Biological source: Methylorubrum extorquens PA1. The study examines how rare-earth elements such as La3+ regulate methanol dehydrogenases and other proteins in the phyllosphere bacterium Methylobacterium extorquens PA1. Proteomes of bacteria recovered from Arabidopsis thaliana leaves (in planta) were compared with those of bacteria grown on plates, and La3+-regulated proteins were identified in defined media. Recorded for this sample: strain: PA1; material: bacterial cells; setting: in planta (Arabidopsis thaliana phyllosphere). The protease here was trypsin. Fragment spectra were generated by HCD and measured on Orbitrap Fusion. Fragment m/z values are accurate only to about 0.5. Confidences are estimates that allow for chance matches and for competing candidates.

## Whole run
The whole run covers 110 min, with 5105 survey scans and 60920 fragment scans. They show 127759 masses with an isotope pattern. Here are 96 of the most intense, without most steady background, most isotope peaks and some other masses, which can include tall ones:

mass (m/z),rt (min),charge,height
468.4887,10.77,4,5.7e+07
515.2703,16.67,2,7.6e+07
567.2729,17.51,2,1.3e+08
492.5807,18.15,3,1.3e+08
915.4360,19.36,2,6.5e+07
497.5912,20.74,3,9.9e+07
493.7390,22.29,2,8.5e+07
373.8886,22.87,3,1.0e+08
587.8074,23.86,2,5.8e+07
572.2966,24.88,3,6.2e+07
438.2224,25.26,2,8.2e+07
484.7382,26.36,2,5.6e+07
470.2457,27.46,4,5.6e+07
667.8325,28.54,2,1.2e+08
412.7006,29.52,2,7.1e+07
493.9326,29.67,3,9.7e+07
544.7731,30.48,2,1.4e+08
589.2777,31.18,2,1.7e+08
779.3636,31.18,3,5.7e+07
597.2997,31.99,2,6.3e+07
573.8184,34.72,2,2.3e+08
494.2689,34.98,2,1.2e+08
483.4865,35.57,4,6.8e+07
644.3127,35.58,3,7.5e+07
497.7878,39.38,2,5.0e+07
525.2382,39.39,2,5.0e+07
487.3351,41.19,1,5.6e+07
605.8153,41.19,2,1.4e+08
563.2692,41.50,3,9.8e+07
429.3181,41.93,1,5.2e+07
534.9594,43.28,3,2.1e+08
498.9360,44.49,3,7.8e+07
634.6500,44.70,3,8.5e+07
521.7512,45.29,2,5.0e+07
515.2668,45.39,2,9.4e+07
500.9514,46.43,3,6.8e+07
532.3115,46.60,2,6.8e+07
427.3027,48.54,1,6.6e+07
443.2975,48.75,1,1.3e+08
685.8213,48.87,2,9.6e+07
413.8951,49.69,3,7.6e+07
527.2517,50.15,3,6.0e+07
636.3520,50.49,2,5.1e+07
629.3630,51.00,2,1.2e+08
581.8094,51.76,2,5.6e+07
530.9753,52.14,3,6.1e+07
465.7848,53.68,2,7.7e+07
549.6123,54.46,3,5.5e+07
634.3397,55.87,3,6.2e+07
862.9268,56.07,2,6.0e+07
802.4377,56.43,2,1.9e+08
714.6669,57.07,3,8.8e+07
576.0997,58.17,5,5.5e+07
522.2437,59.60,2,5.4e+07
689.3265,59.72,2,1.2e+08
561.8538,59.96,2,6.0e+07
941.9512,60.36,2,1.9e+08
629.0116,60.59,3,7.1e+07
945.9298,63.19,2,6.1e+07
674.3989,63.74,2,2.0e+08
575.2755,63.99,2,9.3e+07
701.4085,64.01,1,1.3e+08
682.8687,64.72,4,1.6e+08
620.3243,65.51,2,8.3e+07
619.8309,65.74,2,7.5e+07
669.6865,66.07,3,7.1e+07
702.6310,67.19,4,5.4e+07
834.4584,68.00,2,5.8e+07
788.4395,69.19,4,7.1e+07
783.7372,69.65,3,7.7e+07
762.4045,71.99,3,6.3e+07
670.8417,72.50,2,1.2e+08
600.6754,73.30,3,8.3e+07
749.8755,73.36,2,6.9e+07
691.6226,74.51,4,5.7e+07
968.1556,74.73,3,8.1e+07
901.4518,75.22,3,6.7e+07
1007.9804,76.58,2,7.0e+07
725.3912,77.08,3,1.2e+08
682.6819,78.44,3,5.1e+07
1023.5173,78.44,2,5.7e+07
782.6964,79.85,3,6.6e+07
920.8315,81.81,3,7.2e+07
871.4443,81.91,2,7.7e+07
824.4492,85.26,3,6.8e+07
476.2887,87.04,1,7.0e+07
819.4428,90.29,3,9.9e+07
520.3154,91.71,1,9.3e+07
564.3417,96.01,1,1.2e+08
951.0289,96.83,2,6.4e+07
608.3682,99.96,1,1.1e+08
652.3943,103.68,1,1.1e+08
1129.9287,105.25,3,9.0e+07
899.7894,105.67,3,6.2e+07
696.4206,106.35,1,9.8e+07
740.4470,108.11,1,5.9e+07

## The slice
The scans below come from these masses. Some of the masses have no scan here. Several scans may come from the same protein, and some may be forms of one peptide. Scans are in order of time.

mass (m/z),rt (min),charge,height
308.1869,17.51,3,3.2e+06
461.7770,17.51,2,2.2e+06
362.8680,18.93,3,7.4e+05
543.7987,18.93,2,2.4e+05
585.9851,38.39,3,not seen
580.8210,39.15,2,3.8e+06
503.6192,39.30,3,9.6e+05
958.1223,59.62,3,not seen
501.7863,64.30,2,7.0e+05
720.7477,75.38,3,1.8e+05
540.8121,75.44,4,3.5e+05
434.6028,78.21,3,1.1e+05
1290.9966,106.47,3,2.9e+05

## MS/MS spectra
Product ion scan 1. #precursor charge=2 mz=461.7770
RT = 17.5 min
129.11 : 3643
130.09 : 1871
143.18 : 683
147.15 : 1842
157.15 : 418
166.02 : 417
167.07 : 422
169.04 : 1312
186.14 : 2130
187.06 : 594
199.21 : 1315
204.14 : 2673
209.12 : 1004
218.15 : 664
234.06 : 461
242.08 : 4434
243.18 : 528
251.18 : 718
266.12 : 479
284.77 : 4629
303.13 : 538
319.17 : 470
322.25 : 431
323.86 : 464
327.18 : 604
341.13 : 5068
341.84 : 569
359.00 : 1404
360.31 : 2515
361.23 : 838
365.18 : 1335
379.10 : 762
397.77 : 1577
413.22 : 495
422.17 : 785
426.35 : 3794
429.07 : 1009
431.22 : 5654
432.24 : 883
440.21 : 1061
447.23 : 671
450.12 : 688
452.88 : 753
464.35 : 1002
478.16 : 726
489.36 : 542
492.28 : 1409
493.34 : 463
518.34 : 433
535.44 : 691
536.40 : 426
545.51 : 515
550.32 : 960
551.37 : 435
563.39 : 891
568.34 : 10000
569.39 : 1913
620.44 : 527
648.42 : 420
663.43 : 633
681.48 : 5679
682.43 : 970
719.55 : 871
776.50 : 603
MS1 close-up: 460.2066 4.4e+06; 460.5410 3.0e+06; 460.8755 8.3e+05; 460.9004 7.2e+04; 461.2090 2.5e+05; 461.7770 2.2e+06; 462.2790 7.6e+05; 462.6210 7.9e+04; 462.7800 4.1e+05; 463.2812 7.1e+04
What each peak is:
147.15	y1 +K
204.14	y2 +G
303.13	y3 +V
360.31	y4 +G
431.22	y5 +A
568.34	y6 +H
284.77	y6++
681.48	y7 +I
341.13	y7++
397.77	y8++ +I
426.35	y9++ +G
129.11	b2 +AG
242.08	b3 +I
492.28	b5 +IH
563.39	b6 +A
620.44	b7 +G
719.55	b8 +V
776.50	b9 +G
186.14	y2-H2O
550.32	y6-H2O
663.43	y7-H2O
327.18	a4
464.35	a5
452.88	parent-H2O++
361.23	y4 isotope
432.24	y5 isotope
493.34	b5 isotope
569.39	y6 isotope
682.43	y7 isotope
Suggested sequence: AGIIHAGVGK, probability 99%
From: Large ribosomal subunit protein uL1 (rplA, A9W8M1, Methylorubrum extorquens)

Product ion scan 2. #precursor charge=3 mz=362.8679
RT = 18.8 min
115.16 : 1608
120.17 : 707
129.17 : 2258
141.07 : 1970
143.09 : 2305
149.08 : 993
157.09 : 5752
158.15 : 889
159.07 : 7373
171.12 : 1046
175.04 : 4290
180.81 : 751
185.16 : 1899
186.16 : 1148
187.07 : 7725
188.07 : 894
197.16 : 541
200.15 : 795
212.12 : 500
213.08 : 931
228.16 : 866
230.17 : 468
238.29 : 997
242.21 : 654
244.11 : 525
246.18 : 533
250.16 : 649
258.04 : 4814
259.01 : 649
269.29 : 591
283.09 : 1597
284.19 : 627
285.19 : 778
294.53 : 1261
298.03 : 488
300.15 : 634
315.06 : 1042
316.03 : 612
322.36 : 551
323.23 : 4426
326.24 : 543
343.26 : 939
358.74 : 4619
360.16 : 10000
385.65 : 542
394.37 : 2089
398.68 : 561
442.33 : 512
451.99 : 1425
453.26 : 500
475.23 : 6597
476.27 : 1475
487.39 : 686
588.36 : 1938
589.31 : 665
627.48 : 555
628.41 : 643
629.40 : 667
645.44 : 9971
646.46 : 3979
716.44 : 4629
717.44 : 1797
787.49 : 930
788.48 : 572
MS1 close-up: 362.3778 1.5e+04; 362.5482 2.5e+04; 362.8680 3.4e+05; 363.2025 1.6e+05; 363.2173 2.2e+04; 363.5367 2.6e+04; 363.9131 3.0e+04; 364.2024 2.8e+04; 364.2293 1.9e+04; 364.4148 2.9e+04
What each peak is:
175.04	y1 +R
360.16	y3 +GK
475.23	y4 +D
238.29	y4++
588.36	y5 +L
294.53	y5++
645.44	y6 +G
323.23	y6++
716.44	y7 +A
358.74	y7++
787.49	y8 +A
394.37	y8++
451.99	y9++ +D
487.39	y10++ +A
185.16	b2 +LA
300.15	b3 +D
442.33	b5 +AA
250.16	b6++ +G
285.19	y2-H2O
157.09	y1-H2O or a2
343.26	y3-NH3 or a4
476.27	y4 isotope
589.31	y5 isotope
646.46	y6 isotope
717.44	y7 isotope
788.48	y8 isotope
Suggested sequence: LADAAGLDGKR, probability 99%
From: 2-hydroxychromene-2-carboxylate isomerase (nahD, A0A2N9ANU3, Methylorubrum extorquens)

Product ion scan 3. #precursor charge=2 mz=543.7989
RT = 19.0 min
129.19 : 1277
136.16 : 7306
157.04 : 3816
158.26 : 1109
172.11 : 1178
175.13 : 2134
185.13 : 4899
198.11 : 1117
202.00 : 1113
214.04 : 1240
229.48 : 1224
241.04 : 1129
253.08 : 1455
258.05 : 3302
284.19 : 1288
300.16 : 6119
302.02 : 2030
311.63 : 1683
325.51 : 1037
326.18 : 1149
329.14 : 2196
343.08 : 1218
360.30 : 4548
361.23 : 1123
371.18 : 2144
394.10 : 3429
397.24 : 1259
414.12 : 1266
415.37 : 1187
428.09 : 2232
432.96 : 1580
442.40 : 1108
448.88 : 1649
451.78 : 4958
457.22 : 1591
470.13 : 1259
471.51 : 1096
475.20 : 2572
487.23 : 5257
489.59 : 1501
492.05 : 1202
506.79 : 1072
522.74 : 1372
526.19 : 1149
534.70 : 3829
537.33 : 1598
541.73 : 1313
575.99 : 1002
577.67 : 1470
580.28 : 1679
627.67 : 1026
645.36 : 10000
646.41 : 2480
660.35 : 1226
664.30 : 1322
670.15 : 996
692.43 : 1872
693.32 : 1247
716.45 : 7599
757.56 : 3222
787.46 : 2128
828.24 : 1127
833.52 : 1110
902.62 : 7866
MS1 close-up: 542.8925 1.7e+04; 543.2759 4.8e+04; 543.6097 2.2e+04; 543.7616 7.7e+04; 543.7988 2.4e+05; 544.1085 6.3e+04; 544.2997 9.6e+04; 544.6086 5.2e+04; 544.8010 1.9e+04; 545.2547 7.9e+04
The same neutral mass as scan 2, in a different charge state and at about the same time. Recurring here: scan 2's y3, y4, y6, y7, y8, y8++, y9++ and y10++.
What each peak is:
175.13	y1 +R
360.30	y3 +GK
475.20	y4 +D
645.36	y6 +GL
716.45	y7 +A
787.46	y8 +A
394.10	y8++
902.62	y9 +D
451.78	y9++
487.23	y10++ +A
185.13	b2 +LA
300.16	b3 +D
371.18	b4 +A
157.04	a2 or y1-H2O
534.70	parent-H2O++
361.23	y3 isotope
646.41	y6 isotope
Suggested sequence: LADAAGLDGKR, probability 99%
From: 2-hydroxychromene-2-carboxylate isomerase (nahD, A0A2N9ANU3, Methylorubrum extorquens)

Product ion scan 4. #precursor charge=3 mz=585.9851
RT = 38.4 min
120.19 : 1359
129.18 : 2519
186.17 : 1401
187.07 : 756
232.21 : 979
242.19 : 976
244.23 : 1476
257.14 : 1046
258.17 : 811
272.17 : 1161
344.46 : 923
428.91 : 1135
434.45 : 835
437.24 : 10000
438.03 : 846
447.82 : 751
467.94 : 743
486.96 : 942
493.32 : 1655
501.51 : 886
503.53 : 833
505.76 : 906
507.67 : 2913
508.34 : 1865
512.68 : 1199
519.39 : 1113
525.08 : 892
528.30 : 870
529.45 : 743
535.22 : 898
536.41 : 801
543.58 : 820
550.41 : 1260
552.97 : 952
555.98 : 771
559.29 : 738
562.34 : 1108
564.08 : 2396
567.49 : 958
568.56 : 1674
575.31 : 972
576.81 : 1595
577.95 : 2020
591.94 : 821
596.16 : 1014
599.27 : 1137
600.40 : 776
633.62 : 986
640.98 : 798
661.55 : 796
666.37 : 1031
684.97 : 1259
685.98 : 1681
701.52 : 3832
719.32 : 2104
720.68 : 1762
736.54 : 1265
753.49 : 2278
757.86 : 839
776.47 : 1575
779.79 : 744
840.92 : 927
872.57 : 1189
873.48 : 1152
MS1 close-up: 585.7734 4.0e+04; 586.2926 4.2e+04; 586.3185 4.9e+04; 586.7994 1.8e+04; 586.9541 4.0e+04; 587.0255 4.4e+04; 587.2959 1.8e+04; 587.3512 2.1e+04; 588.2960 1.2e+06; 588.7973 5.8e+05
Relative to scan 1, this peptide measures about 833.39 Da heavier. Recurring here: that scan's b3 and b9. Shifted by that mass, divided by the ion's charge: scan 1's y6++ to 701.52 (y13++ here), y7++ to 757.86 (y14++ here).
What each peak is:
666.37	y5
753.49	y6 +S
701.52	y13++
467.94	y13+++
757.86	y14++ +I
242.19	b3 +AGI
776.47	b9
129.18	b2 or y1-H2O
519.39	y4 or y9++
120.19	F immonium
Suggested sequence: AGIIHAGVGKVSFDEQK, probability 99%
From: Large ribosomal subunit protein uL1 (rplA, A9W8M1, Methylorubrum extorquens)

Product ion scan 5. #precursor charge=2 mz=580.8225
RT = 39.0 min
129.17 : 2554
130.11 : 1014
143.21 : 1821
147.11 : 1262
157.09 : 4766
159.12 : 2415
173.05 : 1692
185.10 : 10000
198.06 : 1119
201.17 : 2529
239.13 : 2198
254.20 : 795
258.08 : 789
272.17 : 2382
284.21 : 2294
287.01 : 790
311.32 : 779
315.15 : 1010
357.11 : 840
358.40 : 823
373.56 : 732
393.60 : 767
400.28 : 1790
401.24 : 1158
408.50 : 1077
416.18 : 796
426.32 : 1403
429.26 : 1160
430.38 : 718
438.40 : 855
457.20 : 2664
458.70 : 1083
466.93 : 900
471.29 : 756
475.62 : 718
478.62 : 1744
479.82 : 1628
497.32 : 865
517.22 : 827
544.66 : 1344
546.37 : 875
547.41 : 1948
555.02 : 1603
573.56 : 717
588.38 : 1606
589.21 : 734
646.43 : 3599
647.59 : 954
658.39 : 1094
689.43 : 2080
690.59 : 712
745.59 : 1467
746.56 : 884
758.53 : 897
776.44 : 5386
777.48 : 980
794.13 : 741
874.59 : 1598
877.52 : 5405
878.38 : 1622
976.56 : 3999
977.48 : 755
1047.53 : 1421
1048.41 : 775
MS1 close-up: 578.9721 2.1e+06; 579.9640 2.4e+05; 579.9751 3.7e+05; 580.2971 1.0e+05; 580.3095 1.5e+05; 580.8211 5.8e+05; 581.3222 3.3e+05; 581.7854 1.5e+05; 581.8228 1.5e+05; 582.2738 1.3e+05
What each peak is:
147.11	y1 +K
400.28	y4 +PGV
457.20	y5 +G
588.38	y6 +M
689.43	y7 +T
776.44	y8 +S
877.52	y9 +T
976.56	y10 +V
1047.53	y11 +A
185.10	b2 +IA
284.21	b3 +V
573.56	b6 +TST
129.17	y1-H2O
157.09	a2
589.21	y6 isotope
690.59	y7 isotope
777.48	y8 isotope
878.38	y9 isotope
977.48	y10 isotope
1048.41	y11 isotope
Suggested sequence: IAVTSTMGPGVK, probability 99%
From: Large ribosomal subunit protein uL1 (rplA, A9W8M1, Methylorubrum extorquens)

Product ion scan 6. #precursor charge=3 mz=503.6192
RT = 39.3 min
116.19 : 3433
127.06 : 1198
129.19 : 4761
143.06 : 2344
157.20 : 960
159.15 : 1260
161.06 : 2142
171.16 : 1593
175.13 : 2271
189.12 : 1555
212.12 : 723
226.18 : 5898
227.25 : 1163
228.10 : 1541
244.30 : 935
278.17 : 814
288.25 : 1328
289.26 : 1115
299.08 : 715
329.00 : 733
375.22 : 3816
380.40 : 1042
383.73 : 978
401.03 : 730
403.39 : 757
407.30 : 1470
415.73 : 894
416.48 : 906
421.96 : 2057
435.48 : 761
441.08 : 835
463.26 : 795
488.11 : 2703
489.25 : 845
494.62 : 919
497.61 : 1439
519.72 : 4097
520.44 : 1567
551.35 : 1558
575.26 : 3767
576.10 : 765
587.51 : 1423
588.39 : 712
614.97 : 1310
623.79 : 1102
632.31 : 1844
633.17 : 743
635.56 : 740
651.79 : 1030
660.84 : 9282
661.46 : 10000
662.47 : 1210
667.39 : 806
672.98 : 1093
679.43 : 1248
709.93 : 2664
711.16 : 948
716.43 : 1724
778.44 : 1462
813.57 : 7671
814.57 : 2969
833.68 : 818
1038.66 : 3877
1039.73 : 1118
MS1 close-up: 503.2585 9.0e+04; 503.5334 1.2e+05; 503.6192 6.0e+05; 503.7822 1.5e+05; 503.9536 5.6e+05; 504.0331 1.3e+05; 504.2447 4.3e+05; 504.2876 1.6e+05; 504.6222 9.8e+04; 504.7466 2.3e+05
What each peak is:
175.13	y1 +R
288.25	y2 +L
375.22	y3 +S
587.51	y5 +VL
716.43	y6 +E
813.57	y7 +P
407.30	y7++
1038.66	y9 +PK
519.72	y9++
632.31	y11++ +PQ
660.84	y12++ +G
441.08	y12+++
189.12	b2 +ST
171.16	b2-H2O
228.10	b3-H2O
161.06	a2
497.61	parent-H2O+++
588.39	y5 isotope
814.57	y7 isotope
1039.73	y9 isotope
Suggested sequence: STGPQPKPEVLSLR, probability 99%
From: Putative ATPase (TK0001_0918, A0A2N9AK34, Methylorubrum extorquens)

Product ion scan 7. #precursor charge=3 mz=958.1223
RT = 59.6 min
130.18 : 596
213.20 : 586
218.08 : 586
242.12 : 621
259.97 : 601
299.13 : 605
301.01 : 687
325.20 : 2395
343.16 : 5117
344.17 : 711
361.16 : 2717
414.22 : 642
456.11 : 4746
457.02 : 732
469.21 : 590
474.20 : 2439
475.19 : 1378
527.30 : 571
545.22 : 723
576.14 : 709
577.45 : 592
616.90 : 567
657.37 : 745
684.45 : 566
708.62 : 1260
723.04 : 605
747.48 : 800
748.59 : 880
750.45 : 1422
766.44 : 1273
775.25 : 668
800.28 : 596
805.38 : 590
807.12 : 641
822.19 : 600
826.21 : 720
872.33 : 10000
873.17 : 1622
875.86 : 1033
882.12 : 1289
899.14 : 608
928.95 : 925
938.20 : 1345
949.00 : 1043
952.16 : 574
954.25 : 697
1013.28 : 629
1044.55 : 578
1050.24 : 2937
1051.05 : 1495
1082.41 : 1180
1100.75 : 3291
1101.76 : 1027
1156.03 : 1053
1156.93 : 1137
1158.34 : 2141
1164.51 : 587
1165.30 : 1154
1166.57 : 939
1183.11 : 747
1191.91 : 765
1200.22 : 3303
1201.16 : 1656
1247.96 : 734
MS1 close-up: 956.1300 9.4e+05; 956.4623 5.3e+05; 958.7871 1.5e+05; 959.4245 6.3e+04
What each peak is:
218.08	y2 +AK
577.45	y5 +ETE
708.62	y13++
872.33	y16++ +PDD
928.95	y17++ +I
1050.24	y20++ +GEG
1100.75	y21++ +T
1164.51	y22++ +Q
1200.22	y23++ +A
259.97	b2 +(carb)-DT
361.16	b3 +T
474.20	b4 +I
545.22	b5 +A
130.18	y1-NH3
242.12	b2-H2O
343.16	b3-H2O
456.11	b4-H2O
527.30	b5-H2O
1082.41	b21-H2O++ or b21-NH3++
1156.03	y22-NH3++ or y22-H2O++
457.02	b4-H2O isotope
Suggested sequence: (carb)-DTTIAQTGEGIPDDSGRPVQVDETEAK, probability 35% / something unlisted, probability 65%
From: Uncharacterized protein (BK022_07300, A0A1S1P2I6, Methylorubrum extorquens), if the peptide is right

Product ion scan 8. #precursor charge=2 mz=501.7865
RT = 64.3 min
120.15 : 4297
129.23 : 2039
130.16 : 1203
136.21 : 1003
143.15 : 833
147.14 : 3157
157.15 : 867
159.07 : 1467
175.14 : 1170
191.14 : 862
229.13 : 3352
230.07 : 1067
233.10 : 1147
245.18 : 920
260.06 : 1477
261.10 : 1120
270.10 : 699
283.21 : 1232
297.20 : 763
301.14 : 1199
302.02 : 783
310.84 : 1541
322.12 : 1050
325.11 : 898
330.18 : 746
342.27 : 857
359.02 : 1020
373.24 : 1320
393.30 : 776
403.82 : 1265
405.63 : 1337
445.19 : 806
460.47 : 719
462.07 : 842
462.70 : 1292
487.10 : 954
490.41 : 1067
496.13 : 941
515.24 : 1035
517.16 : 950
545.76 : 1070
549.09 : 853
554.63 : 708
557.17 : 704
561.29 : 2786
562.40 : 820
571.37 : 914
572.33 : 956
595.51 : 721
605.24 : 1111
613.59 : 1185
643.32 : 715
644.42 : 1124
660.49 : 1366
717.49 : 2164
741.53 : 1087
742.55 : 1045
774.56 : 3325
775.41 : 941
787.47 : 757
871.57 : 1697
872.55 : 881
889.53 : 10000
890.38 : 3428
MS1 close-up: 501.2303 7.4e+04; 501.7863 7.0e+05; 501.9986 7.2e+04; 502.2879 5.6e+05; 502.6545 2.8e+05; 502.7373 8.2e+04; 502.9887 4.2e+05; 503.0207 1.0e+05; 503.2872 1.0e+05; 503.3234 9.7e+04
What each peak is:
175.14	y1 +R
515.24	y4 +RLA
159.07	b2 +TG
157.15	y1-H2O
229.13	y2-NH3
359.02	b4 or y3
644.42	y5 or b6
Suggested sequence: TGLSERLAR, probability 30% / MRAERALR, probability 25% / something unlisted, probability 45%

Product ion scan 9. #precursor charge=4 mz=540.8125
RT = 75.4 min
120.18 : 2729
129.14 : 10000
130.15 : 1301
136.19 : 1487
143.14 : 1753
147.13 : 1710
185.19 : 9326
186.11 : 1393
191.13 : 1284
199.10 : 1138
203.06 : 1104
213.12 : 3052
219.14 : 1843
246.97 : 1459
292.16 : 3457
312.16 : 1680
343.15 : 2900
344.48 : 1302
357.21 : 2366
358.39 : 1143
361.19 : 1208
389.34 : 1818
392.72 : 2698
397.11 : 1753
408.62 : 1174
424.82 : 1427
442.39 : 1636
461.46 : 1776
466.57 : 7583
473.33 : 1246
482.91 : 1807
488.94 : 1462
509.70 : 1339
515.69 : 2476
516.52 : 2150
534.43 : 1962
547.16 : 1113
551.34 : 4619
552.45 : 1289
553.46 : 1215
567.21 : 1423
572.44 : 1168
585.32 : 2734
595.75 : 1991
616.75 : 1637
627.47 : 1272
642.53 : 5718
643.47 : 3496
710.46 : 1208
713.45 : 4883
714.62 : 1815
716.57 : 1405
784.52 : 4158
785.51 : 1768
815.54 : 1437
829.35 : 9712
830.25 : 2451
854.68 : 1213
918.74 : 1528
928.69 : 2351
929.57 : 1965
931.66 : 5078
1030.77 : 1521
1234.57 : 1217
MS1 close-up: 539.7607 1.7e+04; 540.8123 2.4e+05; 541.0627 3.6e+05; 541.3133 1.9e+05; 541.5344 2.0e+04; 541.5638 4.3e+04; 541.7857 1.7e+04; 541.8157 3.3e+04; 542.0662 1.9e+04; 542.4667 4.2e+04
What each peak is:
147.13	y1 +K
343.15	y3 +PV
585.32	y6 +GGK
642.53	y7 +G
713.45	y8 +A
357.21	y8++
784.52	y9 +A
392.72	y9++
931.66	y10 +F
466.57	y10++
1030.77	y11 +V
344.48	y11+++
551.34	y12++ +A
616.75	y13++ +M
829.35	y17++
213.12	b2 +IV
815.54	b7
928.69	b8 +L
129.14	y1-H2O
185.19	a2
120.18	F immonium
136.19	Y immonium
714.62	y8 isotope
785.51	y9 isotope
Suggested sequence: IVYKPVDLMAVFAAGGGKPVK, probability 99%
From: 2-hydroxychromene-2-carboxylate isomerase (nahD, A0A2N9ANU3, Methylorubrum extorquens)

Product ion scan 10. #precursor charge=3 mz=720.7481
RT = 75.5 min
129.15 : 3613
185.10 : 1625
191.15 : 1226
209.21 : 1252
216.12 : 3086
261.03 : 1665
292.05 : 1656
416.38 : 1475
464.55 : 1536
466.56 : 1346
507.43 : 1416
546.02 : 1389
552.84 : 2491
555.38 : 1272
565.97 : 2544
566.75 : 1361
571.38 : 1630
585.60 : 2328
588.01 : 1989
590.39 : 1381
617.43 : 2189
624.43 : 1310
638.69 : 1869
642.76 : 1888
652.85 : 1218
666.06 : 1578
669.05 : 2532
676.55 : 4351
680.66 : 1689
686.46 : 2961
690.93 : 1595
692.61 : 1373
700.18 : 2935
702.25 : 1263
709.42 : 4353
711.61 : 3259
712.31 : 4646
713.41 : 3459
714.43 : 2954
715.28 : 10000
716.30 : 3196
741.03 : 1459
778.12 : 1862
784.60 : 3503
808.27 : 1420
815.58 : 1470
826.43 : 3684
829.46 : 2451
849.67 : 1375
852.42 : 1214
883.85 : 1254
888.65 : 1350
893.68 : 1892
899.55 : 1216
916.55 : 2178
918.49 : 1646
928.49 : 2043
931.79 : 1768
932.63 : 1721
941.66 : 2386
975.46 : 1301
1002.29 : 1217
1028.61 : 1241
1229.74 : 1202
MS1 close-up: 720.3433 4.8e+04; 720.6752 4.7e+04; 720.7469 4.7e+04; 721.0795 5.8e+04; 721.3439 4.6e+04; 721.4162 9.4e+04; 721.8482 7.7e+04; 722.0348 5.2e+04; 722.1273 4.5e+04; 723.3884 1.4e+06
The same neutral mass as scan 9, in a different charge state and at about the same time. The peaks in common include that scan's b7, b8, y6, y9 and y10++.
What each peak is:
585.60	y6
784.60	y9 +AAG
466.56	y10++ +F
815.58	b7
928.49	b8 +L
565.97	b10++ +MA
1229.74	b11 +V
129.15	y1-H2O
624.43	y7-H2O
185.10	a2
Suggested sequence: IVYKPVDLMAVFAAGGGKPVK, probability 90%
From: 2-hydroxychromene-2-carboxylate isomerase (nahD, A0A2N9ANU3, Methylorubrum extorquens)

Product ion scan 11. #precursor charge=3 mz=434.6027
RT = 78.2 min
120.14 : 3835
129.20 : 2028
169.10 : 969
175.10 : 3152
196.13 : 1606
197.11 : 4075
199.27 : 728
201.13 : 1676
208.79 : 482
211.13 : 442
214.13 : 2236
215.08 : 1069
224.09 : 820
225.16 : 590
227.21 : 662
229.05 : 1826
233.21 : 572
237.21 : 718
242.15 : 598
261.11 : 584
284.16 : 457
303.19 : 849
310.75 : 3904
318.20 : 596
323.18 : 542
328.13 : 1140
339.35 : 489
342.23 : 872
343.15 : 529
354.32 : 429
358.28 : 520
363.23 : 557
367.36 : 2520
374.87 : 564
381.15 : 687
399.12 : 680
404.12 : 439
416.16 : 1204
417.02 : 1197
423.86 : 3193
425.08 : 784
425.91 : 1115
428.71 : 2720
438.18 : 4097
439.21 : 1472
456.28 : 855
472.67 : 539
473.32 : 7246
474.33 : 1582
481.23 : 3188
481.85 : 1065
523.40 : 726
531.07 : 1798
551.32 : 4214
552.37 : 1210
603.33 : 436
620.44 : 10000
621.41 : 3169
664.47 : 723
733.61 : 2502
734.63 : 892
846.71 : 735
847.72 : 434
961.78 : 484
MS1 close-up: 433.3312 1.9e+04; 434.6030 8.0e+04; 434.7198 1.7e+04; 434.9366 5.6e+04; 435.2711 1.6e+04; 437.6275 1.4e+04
What each peak is:
175.10	y1 +R
303.19	y2 +K
416.16	y3 +L
208.79	y3++
473.32	y4 +G
237.21	y4++
620.44	y5 +F
310.75	y5++
733.61	y6 +L
367.36	y6++
846.71	y7 +L
423.86	y7++
481.23	y8++ +D
531.07	y9++ +V
242.15	b2 +QI
456.28	b4 +VD
603.33	y5-NH3
224.09	b2-H2O
323.18	b3-H2O
438.18	b4-H2O
551.32	b5-H2O
664.47	b6-H2O
214.13	a2
428.71	parent-H2O+++
120.14	F immonium
439.21	b4-H2O isotope
474.33	y4 isotope
552.37	b5-H2O isotope
621.41	y5 isotope
734.63	y6 isotope
847.72	y7 isotope
Suggested sequence: QIVDLLFGLKR, probability 99%
From: Putative ABC transporter, ATPase (TK0001_1484, A0A1P8QPS1, Methylorubrum extorquens)

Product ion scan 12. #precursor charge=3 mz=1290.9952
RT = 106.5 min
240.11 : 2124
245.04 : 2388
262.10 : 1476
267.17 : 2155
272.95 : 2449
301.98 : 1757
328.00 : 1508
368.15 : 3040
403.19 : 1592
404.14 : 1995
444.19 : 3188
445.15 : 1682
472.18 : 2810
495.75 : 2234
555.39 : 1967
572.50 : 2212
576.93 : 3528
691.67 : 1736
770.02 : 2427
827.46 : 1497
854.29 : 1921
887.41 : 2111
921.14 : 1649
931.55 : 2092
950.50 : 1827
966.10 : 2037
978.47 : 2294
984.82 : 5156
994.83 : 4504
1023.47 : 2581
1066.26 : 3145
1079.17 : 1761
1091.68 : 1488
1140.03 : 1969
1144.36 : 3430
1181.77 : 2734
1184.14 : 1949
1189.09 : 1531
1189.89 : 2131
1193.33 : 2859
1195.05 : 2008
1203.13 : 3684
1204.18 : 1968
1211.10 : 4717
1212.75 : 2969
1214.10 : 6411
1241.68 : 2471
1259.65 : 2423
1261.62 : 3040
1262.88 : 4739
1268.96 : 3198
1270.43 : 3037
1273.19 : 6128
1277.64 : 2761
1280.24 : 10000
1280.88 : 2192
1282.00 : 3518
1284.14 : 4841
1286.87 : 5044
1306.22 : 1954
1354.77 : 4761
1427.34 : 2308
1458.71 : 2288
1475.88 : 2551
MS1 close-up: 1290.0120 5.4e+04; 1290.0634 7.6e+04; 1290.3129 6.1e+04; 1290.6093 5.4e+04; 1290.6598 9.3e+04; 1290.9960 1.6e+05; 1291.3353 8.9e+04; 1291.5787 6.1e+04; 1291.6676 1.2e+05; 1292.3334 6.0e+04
What each peak is: nothing assigned
Suggested sequence: no confident match

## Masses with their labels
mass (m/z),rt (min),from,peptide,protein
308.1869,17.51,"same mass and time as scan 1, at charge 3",AGIIHAGVGK,rplA
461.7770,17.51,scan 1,AGIIHAGVGK,rplA
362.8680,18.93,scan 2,LADAAGLDGKR,nahD
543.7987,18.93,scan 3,LADAAGLDGKR,nahD
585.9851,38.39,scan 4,AGIIHAGVGKVSFDEQK,rplA
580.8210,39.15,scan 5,IAVTSTMGPGVK,rplA
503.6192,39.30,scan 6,STGPQPKPEVLSLR,Putative ATPase (A0A2N9AK34)
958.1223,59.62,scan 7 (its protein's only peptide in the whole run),(carb)-DTTIAQTGEGIPDDSGRPVQVDETEAK (only a guess),"Uncharacterized protein (A0A1S1P2I6), if the peptide is right (rests on one peptide)"
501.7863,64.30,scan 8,TGLSERLAR (only a guess),-
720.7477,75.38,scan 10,IVYKPVDLMAVFAAGGGKPVK,nahD
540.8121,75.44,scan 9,IVYKPVDLMAVFAAGGGKPVK,nahD
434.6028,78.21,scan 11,QIVDLLFGLKR,"Putative ABC transporter, ATPase (A0A1P8QPS1)"
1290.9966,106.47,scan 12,not assigned,-

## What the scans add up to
- Scans 1, 4 and 5: 3 peptides of Large ribosomal subunit protein uL1 (rplA, A9W8M1, Methylorubrum extorquens). These scans cover residues 168-184 and 212-223 of its 232 residues.
- Scans 2, 3, 9 and 10: 2 peptides of 2-hydroxychromene-2-carboxylate isomerase (nahD, A0A2N9ANU3, Methylorubrum extorquens). These scans cover residues 40-60 and 140-150 of its 218 residues.